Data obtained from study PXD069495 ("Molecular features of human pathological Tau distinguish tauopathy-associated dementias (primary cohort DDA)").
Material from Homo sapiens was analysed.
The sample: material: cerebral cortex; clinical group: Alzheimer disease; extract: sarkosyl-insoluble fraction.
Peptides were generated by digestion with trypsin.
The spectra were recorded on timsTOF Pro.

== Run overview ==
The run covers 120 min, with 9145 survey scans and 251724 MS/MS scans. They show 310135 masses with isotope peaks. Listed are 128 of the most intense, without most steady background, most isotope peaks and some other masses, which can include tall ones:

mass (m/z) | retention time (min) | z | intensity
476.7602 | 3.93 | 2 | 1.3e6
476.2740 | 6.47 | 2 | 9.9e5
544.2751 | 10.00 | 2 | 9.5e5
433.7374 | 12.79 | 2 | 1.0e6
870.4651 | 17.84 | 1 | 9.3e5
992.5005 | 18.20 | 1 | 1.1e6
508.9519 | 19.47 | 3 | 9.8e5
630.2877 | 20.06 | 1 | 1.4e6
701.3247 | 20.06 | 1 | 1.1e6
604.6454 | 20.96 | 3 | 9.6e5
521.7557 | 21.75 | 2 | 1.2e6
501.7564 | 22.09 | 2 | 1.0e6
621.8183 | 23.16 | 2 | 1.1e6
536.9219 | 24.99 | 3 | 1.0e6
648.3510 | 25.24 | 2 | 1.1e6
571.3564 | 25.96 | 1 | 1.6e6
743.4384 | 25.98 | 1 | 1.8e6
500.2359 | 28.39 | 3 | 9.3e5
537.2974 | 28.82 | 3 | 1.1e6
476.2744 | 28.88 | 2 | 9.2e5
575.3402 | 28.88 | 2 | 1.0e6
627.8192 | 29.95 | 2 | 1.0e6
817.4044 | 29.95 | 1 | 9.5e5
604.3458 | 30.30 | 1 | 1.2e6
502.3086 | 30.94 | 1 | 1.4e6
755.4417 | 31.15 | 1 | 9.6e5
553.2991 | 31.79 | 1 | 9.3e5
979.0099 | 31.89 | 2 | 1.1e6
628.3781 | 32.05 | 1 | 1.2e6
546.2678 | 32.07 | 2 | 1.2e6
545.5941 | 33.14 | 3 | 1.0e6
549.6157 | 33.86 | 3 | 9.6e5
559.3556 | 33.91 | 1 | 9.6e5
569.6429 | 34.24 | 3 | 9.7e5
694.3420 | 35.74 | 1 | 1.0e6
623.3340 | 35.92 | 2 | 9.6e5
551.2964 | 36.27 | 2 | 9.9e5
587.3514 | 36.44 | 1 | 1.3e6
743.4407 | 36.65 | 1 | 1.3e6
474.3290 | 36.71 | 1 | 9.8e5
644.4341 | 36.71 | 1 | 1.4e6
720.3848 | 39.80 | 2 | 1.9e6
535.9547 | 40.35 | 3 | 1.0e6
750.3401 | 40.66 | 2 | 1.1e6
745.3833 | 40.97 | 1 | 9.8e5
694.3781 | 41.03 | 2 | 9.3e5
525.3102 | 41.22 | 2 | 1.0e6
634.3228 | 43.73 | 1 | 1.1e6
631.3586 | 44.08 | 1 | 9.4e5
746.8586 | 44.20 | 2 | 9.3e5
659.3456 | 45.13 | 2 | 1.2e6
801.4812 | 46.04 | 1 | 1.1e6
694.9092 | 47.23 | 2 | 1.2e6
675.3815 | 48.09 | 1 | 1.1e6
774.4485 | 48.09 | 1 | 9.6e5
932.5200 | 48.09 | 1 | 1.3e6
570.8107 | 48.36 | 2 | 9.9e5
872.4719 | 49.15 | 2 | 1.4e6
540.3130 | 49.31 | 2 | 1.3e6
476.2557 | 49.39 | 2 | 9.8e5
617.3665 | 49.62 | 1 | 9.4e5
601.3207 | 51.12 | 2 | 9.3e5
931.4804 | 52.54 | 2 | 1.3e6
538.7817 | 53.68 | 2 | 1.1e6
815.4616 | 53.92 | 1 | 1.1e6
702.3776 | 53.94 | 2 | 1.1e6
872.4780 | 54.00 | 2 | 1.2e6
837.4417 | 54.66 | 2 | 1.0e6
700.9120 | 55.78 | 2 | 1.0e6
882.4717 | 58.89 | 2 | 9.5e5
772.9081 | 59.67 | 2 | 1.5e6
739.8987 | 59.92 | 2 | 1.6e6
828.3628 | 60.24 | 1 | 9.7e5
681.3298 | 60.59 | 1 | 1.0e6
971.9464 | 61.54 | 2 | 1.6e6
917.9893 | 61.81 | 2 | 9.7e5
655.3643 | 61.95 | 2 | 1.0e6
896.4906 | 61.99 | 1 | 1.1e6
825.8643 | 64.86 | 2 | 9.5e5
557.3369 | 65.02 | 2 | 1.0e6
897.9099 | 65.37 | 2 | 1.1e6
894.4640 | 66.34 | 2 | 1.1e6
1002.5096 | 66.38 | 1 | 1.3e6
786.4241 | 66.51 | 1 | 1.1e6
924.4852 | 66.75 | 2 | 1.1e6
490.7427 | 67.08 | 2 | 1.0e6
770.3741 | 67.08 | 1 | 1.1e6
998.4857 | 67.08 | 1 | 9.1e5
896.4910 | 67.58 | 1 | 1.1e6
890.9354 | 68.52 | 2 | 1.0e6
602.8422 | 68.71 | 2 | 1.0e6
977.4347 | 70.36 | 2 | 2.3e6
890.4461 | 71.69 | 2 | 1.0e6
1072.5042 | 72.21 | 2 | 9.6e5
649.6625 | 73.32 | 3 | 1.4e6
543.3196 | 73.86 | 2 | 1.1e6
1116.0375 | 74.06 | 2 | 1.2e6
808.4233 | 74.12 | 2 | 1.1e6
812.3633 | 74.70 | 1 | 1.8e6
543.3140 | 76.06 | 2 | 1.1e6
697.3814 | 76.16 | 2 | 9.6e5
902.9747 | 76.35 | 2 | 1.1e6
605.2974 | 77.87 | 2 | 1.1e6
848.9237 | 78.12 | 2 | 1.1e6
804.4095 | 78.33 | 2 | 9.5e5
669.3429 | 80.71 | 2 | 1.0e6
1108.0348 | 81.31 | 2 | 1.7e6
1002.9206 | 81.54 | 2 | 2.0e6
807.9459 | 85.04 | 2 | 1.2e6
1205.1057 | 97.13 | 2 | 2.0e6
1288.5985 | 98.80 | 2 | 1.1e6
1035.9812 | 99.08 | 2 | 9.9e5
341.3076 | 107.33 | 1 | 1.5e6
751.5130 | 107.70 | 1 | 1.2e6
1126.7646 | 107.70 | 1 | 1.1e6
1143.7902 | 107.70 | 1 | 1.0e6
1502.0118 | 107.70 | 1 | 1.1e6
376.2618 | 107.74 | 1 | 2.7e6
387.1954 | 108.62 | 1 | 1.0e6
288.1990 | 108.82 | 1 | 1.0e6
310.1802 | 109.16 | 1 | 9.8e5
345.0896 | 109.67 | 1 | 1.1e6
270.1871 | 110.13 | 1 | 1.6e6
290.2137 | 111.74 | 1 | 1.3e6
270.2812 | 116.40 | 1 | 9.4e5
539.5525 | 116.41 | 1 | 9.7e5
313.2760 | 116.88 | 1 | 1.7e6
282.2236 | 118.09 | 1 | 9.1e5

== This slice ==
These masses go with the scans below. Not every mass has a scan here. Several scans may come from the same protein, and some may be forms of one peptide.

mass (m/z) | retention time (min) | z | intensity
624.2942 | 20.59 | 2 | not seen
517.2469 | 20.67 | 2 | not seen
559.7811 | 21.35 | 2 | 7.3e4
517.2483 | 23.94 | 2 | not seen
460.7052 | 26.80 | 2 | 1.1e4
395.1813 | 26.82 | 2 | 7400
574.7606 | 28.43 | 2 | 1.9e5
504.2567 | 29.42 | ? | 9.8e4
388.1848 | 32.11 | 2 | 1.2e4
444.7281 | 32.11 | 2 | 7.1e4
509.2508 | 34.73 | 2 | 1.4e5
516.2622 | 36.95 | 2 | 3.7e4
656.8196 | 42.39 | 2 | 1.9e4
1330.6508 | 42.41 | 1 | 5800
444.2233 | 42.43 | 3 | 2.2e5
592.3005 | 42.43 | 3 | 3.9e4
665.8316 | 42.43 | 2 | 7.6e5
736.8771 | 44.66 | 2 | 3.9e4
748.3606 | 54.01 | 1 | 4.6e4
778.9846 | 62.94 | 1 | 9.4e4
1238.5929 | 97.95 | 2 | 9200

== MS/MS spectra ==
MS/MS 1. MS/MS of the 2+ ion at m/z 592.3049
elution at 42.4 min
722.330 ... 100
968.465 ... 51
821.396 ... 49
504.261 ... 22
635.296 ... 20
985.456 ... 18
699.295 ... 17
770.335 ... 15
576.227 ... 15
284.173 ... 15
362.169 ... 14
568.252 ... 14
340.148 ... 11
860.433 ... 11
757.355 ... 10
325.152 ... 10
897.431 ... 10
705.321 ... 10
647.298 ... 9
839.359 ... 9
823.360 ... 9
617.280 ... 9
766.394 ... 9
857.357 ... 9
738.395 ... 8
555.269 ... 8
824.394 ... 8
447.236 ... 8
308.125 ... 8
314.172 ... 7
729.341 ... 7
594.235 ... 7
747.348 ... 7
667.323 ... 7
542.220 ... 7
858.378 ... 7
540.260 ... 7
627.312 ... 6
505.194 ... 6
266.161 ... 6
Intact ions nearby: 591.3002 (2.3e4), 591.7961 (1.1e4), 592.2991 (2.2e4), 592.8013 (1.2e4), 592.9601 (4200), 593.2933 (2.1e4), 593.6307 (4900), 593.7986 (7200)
Labelled peaks:
314.17  b3
555.27  y5
738.40  a7
757.36  y7
766.39  b7
897.43  b8
968.47  b9
985.46  y9
ID: VVDLMAHMAS(-18.01)K
Estimated confidence: 0.60
Alternative assignments: none of these [0.40]
Protein: Glyceraldehyde-3-phosphate dehydrogenase (GAPDH, P04406), if the peptide is right

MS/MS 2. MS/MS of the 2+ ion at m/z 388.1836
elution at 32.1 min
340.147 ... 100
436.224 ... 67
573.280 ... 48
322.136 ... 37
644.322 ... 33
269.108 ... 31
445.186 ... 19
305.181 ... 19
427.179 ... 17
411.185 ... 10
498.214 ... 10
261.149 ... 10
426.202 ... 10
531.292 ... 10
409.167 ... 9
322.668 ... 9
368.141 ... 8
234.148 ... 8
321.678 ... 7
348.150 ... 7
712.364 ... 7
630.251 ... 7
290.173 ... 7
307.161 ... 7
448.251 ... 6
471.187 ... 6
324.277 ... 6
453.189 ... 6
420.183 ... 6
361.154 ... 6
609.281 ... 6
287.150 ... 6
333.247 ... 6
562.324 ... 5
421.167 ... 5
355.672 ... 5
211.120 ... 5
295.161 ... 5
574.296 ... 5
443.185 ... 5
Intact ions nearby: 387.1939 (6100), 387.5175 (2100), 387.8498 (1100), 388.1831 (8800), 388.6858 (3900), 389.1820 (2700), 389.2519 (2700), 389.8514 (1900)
Labelled peaks:
234.15  y2
269.11  internal HM
287.15  y5++
305.18  y3
322.14  b3-H2O
322.67  y6++
340.15  b3
411.19  internal AHMA
427.18  internal HMAS
436.22  y4
471.19  b4
573.28  y5
644.32  y6
ID: MAHMASK
Estimated confidence: 0.98
Alternative assignments: none
Protein: Glyceraldehyde-3-phosphate dehydrogenase (GAPDH, P04406)

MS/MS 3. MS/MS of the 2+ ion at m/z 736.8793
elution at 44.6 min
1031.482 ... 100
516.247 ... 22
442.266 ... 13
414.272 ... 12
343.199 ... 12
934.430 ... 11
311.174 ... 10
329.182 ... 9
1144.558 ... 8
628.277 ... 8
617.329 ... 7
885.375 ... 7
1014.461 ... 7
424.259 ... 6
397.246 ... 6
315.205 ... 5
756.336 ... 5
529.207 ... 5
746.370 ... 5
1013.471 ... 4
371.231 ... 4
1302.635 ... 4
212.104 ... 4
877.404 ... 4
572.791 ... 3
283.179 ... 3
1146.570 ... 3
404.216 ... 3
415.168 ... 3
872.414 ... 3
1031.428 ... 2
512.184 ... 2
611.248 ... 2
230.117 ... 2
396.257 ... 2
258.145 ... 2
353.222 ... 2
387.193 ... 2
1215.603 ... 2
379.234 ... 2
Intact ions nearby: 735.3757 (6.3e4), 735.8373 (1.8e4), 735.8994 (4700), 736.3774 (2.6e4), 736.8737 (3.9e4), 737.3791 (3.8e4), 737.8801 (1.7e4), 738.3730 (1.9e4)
Labelled peaks:
258.15  b3
311.17  b4-H2O
329.18  b4
343.20  internal ASAL
404.22  y3
414.27  a5
415.17  internal PGME
424.26  b5-H2O
442.27  b5
516.25  y9++
529.21  internal PGMEN
572.79  y10++
617.33  y5
628.28  internal PGMENV
746.37  y6
877.40  y7
934.43  y8
1013.47  y9-H2O
1014.46  y9-NH3
1031.48  y9
1144.56  y10
1215.60  y11
1302.64  y12
ID: VASALPGMENVQEK
Estimated confidence: 0.99
Alternative assignments: none
Protein: Ras-related protein Rab-6B (RAB6B, Q9NRW1)

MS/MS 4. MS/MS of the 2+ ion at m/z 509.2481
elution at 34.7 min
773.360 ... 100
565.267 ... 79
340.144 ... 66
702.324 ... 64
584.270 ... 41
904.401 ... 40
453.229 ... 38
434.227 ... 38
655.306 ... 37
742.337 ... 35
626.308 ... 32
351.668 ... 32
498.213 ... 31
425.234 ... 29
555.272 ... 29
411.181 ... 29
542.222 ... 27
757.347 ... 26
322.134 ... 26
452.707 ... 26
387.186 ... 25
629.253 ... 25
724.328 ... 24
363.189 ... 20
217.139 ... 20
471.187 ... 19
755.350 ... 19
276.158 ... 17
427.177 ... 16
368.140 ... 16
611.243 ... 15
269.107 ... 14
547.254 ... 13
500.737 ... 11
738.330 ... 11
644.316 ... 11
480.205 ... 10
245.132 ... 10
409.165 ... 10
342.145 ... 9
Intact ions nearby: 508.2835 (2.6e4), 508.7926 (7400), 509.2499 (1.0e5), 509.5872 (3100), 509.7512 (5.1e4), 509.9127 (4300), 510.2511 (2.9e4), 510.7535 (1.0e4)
Labelled peaks:
217.14  a2
245.13  b2
269.11  internal HM
276.16  y2
340.14  internal MAH
351.67  y6++
363.19  y3
387.19  y7++
411.18  internal AHMA
425.23  a4
427.18  internal HMAS
434.23  y4
452.71  y8++
453.23  b4
471.19  internal MAHM
500.74  precursor-NH3++
547.25  y5-H2O
565.27  y5
584.27  b5
655.31  b6
702.32  y6
724.33  b7-H2O
742.34  b7
755.35  y7-H2O
773.36  y7
904.40  y8
ID: LMAHMASKE
Estimated confidence: 0.99
Alternative assignments: none
Protein: Glyceraldehyde-3-phosphate dehydrogenase (GAPDH, P04406)

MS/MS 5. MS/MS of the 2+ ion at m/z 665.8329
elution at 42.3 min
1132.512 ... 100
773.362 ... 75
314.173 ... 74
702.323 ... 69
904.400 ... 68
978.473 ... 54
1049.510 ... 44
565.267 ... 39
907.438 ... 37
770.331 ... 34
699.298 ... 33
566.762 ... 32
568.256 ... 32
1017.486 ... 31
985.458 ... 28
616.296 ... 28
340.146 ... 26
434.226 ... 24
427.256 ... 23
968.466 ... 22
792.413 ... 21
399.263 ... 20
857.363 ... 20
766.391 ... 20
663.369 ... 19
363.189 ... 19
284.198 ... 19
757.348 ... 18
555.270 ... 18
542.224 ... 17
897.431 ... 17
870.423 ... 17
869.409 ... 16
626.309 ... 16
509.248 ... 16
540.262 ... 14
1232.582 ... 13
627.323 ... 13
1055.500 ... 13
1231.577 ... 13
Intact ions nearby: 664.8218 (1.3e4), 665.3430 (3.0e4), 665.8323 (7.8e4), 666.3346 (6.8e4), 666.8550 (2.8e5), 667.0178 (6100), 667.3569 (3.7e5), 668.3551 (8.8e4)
Relative to scan 4, this peptide measures about 313.17 Da heavier. Shared peaks include scan 4's y3, y4, y5, y6, y7 and y8. Shifted by that mass: scan 4's b4 to 766.39 (b7 here), b5 to 897.43 (b8 here), b6 to 968.47 (b9 here), b7 to 1055.50 (b10 here).
Labelled peaks:
314.17  b3
340.15  internal MAH
363.19  y3
399.26  a4
427.26  b4
434.23  y4
509.25  y9++
565.27  y5
566.76  y10++
616.30  y11++
702.32  y6
766.39  b7
773.36  y7
897.43  b8
904.40  y8
968.47  b9
1017.49  y9
1055.50  b10
1132.51  y10
1231.58  y11
1232.58  y11 isotope
ID: VVDLMAHMASKE
Estimated confidence: 0.99
Alternative assignments: none
Protein: Glyceraldehyde-3-phosphate dehydrogenase (GAPDH, P04406)

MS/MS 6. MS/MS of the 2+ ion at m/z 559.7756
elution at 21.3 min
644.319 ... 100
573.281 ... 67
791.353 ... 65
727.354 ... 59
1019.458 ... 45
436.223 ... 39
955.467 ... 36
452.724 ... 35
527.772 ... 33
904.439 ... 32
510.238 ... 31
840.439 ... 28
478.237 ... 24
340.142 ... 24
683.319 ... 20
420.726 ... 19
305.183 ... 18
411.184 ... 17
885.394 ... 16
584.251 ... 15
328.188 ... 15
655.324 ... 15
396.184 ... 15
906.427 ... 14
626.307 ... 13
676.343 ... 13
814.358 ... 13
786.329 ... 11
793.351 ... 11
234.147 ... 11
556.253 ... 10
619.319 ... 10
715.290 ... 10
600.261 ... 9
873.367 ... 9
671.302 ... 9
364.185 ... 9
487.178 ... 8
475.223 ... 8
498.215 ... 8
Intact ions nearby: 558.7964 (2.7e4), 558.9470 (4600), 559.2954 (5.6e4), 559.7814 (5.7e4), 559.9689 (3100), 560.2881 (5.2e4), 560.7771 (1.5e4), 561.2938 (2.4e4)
Against scan 2, this peptide measures about 343.18 Da heavier. Recurring here: scan 2's y2, y3, y4, y5 and y6. Moved by the same mass: that scan's b3 to 683.32 (b6 here), b4 to 814.36 (b7 here).
Labelled peaks:
234.15  y2
305.18  y3
328.19  b3
340.14  internal AHM
364.19  y7-CH4SO++
396.18  y7++
411.18  internal AHMA
420.73  y8-CH4SO++
436.22  y4
452.72  y8++
475.22  b4
478.24  y9-CH4SO++
487.18  internal M(+15.99)AHM
510.24  y9++
527.77  precursor-CH4SO++
556.25  y5-NH3
573.28  y5
619.32  b6-CH4SO
626.31  y6-H2O
644.32  y6
655.32  a6
683.32  b6
727.35  y7-CH4SO
791.35  y7
814.36  b7
840.44  y8-CH4SO
885.39  b8
904.44  y8
955.47  y9-CH4SO
1019.46  y9
ID: VDLM(+15.99)AHMASK
Estimated confidence: 0.99
Alternative assignments: none
Protein: Glyceraldehyde-3-phosphate dehydrogenase (GAPDH, P04406)

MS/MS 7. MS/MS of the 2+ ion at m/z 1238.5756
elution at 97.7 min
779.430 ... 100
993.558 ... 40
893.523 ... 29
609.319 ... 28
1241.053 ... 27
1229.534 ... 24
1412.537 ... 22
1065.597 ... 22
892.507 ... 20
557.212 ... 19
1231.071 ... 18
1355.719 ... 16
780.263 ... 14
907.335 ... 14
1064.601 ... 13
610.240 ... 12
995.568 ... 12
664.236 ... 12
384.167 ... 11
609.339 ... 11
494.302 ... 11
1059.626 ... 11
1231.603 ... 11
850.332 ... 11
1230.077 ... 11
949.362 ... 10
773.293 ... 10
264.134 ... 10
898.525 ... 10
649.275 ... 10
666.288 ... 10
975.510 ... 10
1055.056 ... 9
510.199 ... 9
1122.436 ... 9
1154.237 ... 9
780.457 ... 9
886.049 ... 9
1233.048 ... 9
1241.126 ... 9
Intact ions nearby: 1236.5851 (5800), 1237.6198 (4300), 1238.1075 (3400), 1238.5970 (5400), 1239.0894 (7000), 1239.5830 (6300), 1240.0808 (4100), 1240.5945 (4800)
Labelled peaks:
494.30  y4
557.21  b4
609.32  y5
773.29  b6-H2O
779.43  y7
892.51  y8
993.56  y9
1064.60  y10
1230.08  precursor-NH3++
1355.72  y12
1412.54  b11
ID: FMYDSFDNTYQATIGIDFLSK
Estimated confidence: 0.90
Alternative assignments: none
Protein: Ras-related protein Rab-6B (RAB6B, Q9NRW1) (or a close relative)

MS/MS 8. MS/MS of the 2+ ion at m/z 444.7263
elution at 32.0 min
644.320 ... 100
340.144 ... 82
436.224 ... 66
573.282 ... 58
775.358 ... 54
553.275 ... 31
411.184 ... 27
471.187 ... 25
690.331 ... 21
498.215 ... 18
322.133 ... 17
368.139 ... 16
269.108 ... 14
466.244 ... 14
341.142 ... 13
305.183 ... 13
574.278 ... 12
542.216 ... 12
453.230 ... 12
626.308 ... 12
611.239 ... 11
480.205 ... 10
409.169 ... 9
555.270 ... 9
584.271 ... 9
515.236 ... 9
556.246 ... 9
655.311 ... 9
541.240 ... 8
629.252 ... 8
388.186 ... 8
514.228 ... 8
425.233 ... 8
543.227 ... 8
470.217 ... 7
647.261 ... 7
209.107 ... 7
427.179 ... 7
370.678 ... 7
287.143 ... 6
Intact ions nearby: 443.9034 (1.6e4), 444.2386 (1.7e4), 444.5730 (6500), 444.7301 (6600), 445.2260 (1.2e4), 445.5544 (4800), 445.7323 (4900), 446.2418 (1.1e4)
Compared with scan 2, the neutral mass is about 113.09 Da heavier. The two peak together, so the shorter may have broken off the longer in the ion source. Recurring here: that scan's y3, y4, y5, y5++ and y6. Moved by the same mass: scan 2's b3 to 453.23 (b4 here), b4 to 584.27 (b5 here).
Labelled peaks:
269.11  internal HM
287.14  y5++
305.18  y3
340.14  internal MAH
388.19  y7++
411.18  internal AHMA
425.23  a4
427.18  internal HMAS
436.22  y4
453.23  b4
471.19  internal MAHM
555.27  y5-H2O
573.28  y5
584.27  b5
626.31  y6-H2O
644.32  y6
655.31  b6
775.36  y7
ID: LMAHMASK
Estimated confidence: 0.99
Alternative assignments: none
Protein: Glyceraldehyde-3-phosphate dehydrogenase (GAPDH, P04406)

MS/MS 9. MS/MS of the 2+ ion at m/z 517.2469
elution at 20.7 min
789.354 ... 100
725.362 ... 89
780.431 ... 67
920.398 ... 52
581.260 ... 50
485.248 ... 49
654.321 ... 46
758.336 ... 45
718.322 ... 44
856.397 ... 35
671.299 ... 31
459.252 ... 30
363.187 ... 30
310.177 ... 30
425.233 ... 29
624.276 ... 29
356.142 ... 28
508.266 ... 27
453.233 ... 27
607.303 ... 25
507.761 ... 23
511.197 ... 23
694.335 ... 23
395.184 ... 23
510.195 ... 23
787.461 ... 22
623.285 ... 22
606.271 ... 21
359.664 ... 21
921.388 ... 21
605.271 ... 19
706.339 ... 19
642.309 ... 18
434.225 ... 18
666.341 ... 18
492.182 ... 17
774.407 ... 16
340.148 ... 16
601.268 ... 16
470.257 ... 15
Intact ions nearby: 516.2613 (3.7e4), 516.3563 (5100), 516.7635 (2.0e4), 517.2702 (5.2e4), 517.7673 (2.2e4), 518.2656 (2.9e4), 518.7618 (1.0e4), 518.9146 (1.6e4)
Compared with scan 4, the neutral mass is about 16.00 Da heavier. Shared peaks include scan 4's b4, y3 and y4. Moved by the same mass, divided by the ion's charge: scan 4's b6 to 671.30, b7 to 758.34, y5 to 581.26, y6 to 718.32, y6++ to 359.66.
Labelled peaks:
356.14  internal AHM(+15.99)
359.66  y6++
363.19  y3
395.18  y7++
425.23  a4
434.23  y4
453.23  b4
485.25  precursor-CH4SO++
581.26  y5
607.30  b6-CH4SO
654.32  y6-CH4SO
671.30  b6
694.34  b7-CH4SO
718.32  y6
725.36  y7-CH4SO
758.34  b7
789.35  y7
856.40  y8-CH4SO
920.40  y8
ID: LMAHM(+15.99)ASKE
Estimated confidence: 0.99
Alternative assignments: none
Protein: Glyceraldehyde-3-phosphate dehydrogenase (GAPDH, P04406)

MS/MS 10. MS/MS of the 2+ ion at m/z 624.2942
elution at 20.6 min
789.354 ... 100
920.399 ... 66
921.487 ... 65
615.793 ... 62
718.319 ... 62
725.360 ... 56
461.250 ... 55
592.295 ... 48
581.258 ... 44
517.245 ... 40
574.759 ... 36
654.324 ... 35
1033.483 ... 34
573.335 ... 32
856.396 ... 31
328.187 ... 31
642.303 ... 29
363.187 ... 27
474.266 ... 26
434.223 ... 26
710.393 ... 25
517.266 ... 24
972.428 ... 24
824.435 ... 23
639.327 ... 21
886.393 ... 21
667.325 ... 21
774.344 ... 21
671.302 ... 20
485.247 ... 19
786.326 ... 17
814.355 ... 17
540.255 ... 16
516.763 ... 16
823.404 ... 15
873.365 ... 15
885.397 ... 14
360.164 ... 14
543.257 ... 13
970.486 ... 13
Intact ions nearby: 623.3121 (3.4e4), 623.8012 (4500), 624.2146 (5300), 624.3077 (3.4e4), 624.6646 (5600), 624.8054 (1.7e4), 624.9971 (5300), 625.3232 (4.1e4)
Compared with scan 6, the neutral mass is about 129.04 Da heavier. The peaks in common include scan 6's b3, b7 and b8. Shifted by that mass, divided by the ion's charge: scan 6's y2 to 363.19 (y3 here), y3 to 434.22 (y4 here), y7 to 920.40 (y8 here), y8 to 1033.48 (y9 here), y8++ to 517.25 (y9++ here).
Labelled peaks:
328.19  b3
363.19  y3
434.22  y4
485.25  y9-CH4SO++
517.25  y9++
517.27  y5-CH4SO
574.76  y10++
581.26  y5
592.30  precursor-CH4SO++
639.33  a6
654.32  y6-CH4SO
667.33  b6
718.32  y6
725.36  y7-CH4SO
789.35  y7
814.36  b7
856.40  y8-CH4SO
885.40  b8
920.40  y8
972.43  b9
1033.48  y9
ID: VDLMAHM(+15.99)ASKE
Estimated confidence: 0.99
Alternative assignments: none
Protein: Glyceraldehyde-3-phosphate dehydrogenase (GAPDH, P04406)

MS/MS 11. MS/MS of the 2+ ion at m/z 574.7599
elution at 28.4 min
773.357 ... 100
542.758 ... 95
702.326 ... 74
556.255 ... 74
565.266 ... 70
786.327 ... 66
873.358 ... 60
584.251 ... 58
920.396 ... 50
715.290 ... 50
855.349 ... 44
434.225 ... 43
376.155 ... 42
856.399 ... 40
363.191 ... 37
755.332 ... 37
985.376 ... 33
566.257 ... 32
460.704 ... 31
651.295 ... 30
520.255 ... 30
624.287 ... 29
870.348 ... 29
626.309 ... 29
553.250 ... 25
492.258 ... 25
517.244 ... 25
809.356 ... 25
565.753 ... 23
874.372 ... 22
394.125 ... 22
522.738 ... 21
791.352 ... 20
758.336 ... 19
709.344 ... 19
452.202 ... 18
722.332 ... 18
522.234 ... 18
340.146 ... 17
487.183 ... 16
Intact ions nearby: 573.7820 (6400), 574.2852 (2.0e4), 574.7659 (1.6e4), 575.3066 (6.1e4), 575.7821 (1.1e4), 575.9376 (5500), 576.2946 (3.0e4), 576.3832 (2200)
Against scan 10, this peptide measures about 99.07 Da lighter. Shared peaks include scan 10's y3, y4, y8 and y9++. Shifted by that mass: that scan's b7 to 715.29 (b6 here), b8 to 786.33 (b7 here), b9 to 873.36 (b8 here).
Labelled peaks:
340.15  internal AHM
363.19  y3
376.16  b3
434.23  y4
460.70  y8++
487.18  internal M(+15.99)AHM
517.24  y9++
520.26  b5-CH4SO
542.76  precursor-CH4SO++
556.26  a5
565.27  y5
565.75  precursor-H2O++
566.26  precursor-H2O++ isotope
584.25  b5
651.30  b6-CH4SO
702.33  y6
715.29  b6
722.33  b7-CH4SO
758.34  a7
773.36  y7
786.33  b7
855.35  b8-H2O
856.40  y8-CH4SO
873.36  b8
920.40  y8
ID: DLM(+15.99)AHMASKE
Estimated confidence: 0.99
Alternative assignments: none
Protein: Glyceraldehyde-3-phosphate dehydrogenase (GAPDH, P04406)

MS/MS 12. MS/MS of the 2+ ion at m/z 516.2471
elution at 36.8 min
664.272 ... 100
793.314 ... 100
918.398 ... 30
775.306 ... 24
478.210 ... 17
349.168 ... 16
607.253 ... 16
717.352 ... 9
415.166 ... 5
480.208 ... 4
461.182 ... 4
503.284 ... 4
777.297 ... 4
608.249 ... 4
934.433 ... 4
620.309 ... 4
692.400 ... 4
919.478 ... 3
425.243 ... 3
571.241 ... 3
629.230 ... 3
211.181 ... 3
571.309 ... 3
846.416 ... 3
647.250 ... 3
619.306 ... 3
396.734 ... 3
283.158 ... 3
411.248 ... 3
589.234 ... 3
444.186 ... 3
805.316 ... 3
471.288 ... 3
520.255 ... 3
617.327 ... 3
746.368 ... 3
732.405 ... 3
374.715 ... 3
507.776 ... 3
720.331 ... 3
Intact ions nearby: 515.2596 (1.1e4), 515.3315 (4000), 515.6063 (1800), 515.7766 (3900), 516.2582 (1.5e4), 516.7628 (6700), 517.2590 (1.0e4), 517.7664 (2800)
Relative to scan 3, the neutral mass is about 441.26 Da lighter. Recurring here: that scan's y5, y6 and y8.
Labelled peaks:
415.17  b4
503.28  y4
617.33  y5
746.37  y6
934.43  y8
ID: PGMENVQEK
Estimated confidence: 0.80
Alternative assignments: none of these [0.20]
Protein: Ras-related protein Rab-6B (RAB6B, Q9NRW1), if the peptide is right

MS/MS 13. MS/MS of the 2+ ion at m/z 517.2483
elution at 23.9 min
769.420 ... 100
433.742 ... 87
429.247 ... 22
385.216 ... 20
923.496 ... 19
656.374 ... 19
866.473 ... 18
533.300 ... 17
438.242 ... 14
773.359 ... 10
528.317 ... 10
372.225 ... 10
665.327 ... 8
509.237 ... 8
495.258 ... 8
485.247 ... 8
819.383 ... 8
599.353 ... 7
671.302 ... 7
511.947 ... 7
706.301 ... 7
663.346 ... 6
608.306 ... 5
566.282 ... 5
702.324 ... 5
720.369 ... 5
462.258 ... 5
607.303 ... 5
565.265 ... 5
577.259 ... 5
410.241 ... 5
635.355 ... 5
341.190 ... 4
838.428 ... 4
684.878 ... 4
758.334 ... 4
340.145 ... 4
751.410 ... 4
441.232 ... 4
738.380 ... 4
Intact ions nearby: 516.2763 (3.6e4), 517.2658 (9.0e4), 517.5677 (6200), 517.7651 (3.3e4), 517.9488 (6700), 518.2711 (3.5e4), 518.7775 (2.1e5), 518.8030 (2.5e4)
Relative to scan 4, this peptide measures about 16.00 Da heavier. Recurring here: that scan's y5, y6 and y7. Moved by the same mass: that scan's b6 to 671.30, b7 to 758.33.
Labelled peaks:
485.25  precursor-CH4SO++
565.27  y5
607.30  b6-CH4SO
671.30  b6
702.32  y6
758.33  b7
773.36  y7
ID: LM(+15.99)AHMASKE
Estimated confidence: 0.90
Alternative assignments: none
Protein: Glyceraldehyde-3-phosphate dehydrogenase (GAPDH, P04406)

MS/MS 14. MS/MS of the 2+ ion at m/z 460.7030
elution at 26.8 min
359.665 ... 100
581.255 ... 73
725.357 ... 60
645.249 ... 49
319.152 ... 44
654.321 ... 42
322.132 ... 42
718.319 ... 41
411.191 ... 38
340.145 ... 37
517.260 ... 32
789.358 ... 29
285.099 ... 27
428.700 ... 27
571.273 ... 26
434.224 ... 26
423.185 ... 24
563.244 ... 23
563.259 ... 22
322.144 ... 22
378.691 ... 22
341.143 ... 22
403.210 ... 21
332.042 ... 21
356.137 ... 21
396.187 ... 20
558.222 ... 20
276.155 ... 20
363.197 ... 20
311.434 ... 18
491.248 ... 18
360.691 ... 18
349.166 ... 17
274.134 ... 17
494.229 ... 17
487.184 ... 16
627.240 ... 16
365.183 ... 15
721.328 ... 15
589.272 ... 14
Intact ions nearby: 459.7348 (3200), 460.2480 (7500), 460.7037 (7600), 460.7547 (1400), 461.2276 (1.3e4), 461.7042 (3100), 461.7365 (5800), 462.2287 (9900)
Compared with scan 9, the neutral mass is about 113.09 Da lighter. Shared peaks include that scan's y4, y5, y6, y6++ and y7. Shifted by that mass: scan 9's b4 to 340.15 (b3 here), b6 to 558.22 (b5 here), b7 to 645.25 (b6 here).
Labelled peaks:
276.16  y2
322.13  b3-H2O
340.15  b3
356.14  internal AHM(+15.99)
359.67  y6++
423.19  b4-CH4SO
428.70  precursor-CH4SO++
434.22  y4
487.18  b4
517.26  y5-CH4SO
558.22  b5
563.24  y5-H2O
581.26  y5
627.24  b6-H2O
645.25  b6
654.32  y6-CH4SO
718.32  y6
725.36  y7-CH4SO
789.36  y7
ID: MAHM(+15.99)ASKE
Estimated confidence: 0.99
Alternative assignments: none
Protein: Glyceraldehyde-3-phosphate dehydrogenase (GAPDH, P04406)

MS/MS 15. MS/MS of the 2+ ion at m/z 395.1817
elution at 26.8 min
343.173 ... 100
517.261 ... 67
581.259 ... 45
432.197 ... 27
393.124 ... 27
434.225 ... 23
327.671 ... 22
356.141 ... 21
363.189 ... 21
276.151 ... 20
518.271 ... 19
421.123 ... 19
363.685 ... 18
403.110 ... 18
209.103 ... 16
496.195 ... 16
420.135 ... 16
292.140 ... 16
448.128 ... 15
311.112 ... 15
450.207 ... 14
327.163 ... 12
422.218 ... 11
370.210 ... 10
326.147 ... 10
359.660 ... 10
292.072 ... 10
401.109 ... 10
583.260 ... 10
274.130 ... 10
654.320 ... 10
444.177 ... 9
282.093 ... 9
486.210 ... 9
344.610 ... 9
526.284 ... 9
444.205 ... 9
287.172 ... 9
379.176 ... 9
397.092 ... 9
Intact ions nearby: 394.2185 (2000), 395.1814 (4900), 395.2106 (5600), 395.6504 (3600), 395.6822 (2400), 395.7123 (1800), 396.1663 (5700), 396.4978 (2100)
Compared with scan 14, this peptide measures about 131.04 Da lighter. The two peak together, so the shorter may have broken off the longer in the ion source. The peaks in common include scan 14's y2, y4, y5 and y6++. Shifted by that mass: scan 14's b3 to 209.10 (b2 here), b4 to 356.14 (b3 here).
Labelled peaks:
209.10  b2
276.15  y2
287.17  internal ASK
292.14  b3-CH4SO
356.14  b3
359.66  y6++
363.19  y3
434.23  y4
450.21  b5-CH4SO
496.20  b5-H2O
517.26  y5-CH4SO
581.26  y5
654.32  y6-CH4SO
ID: AHM(+15.99)ASKE
Estimated confidence: 0.99
Alternative assignments: none
Protein: Glyceraldehyde-3-phosphate dehydrogenase (GAPDH, P04406)

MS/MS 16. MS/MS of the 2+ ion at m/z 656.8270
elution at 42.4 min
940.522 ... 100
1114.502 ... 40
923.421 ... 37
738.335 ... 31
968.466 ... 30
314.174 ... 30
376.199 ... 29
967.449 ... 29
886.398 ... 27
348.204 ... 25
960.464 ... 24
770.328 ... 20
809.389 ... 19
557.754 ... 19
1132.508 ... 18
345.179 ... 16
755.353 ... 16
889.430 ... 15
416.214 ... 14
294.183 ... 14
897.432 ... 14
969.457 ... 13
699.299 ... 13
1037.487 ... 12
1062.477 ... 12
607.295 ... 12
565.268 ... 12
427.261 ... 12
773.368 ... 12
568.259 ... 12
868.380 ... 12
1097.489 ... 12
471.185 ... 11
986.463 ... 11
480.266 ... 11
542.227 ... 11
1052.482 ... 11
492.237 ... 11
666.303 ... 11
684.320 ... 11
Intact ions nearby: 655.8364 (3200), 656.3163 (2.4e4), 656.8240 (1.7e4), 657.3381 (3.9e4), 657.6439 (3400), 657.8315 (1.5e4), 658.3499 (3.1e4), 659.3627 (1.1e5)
Against scan 5, this peptide measures about 18.01 Da lighter. Shared peaks include scan 5's b3, b4, b8 and b9. Shifted by that mass: that scan's b10 to 1037.49, y3 to 345.18, y4 to 416.21, y6 to 684.32, y7 to 755.35.
Labelled peaks:
314.17  b3
345.18  y3
416.21  y4
427.26  b4
471.19  internal MAHM
557.75  y10++
607.30  y11++
666.30  y6-H2O
684.32  y6
738.34  y7-NH3
755.35  y7
868.38  y8-H2O
886.40  y8
897.43  b8
968.47  b9
1037.49  b10
1097.49  y10-NH3
1114.50  y10
ID: VVDLMAHMAS(-18.01)KE
Estimated confidence: 0.70
Alternative assignments: VVDLMAHMASKE(-18.01) [0.20]
Too few site-determining ions to place the modification firmly.
Protein: Glyceraldehyde-3-phosphate dehydrogenase (GAPDH, P04406)

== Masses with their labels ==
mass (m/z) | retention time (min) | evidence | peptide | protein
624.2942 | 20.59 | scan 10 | VDLMAHM(+15.99)ASKE | GAPDH
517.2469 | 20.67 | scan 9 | LMAHM(+15.99)ASKE | GAPDH
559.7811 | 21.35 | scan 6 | VDLM(+15.99)AHMASK | GAPDH
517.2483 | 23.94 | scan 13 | LM(+15.99)AHMASKE | GAPDH
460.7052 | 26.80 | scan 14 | MAHM(+15.99)ASKE | GAPDH
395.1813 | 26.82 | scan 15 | AHM(+15.99)ASKE | GAPDH
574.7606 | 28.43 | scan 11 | DLM(+15.99)AHMASKE | GAPDH
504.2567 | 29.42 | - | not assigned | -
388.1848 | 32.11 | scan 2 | MAHMASK | GAPDH
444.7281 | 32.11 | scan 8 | LMAHMASK | GAPDH
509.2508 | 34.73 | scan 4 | LMAHMASKE | GAPDH
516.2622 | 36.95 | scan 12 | PGMENVQEK (uncertain) | RAB6B, if the peptide is right
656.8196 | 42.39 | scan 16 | VVDLMAHMAS(-18.01)KE (site uncertain) | GAPDH
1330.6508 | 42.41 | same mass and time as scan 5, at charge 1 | VVDLMAHMASKE | GAPDH
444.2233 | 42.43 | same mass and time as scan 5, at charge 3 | VVDLMAHMASKE | GAPDH
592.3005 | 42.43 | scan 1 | VVDLMAHMAS(-18.01)K (uncertain) | GAPDH, if the peptide is right
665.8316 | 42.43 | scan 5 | VVDLMAHMASKE | GAPDH
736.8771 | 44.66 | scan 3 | VASALPGMENVQEK | RAB6B
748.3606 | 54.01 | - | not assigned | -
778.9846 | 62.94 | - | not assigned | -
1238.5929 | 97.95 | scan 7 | FMYDSFDNTYQATIGIDFLSK | RAB6B (or a close relative)

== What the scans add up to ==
- Scans 2, 4, 5, 6, 8, 9, 10, 11, 13, 14, 15 and 16: 9 peptides of Glyceraldehyde-3-phosphate dehydrogenase (GAPDH, P04406). These scans cover residues 324-335 of its 335 residues. Scan 1 may belong here too.
- Scans 3 and 7: 2 peptides of Ras-related protein Rab-6B (RAB6B, Q9NRW1). These scans cover residues 33-53 and 170-183 of its 208 residues. 1 of the peptides could also come from a close relative. Scan 12 may belong here too.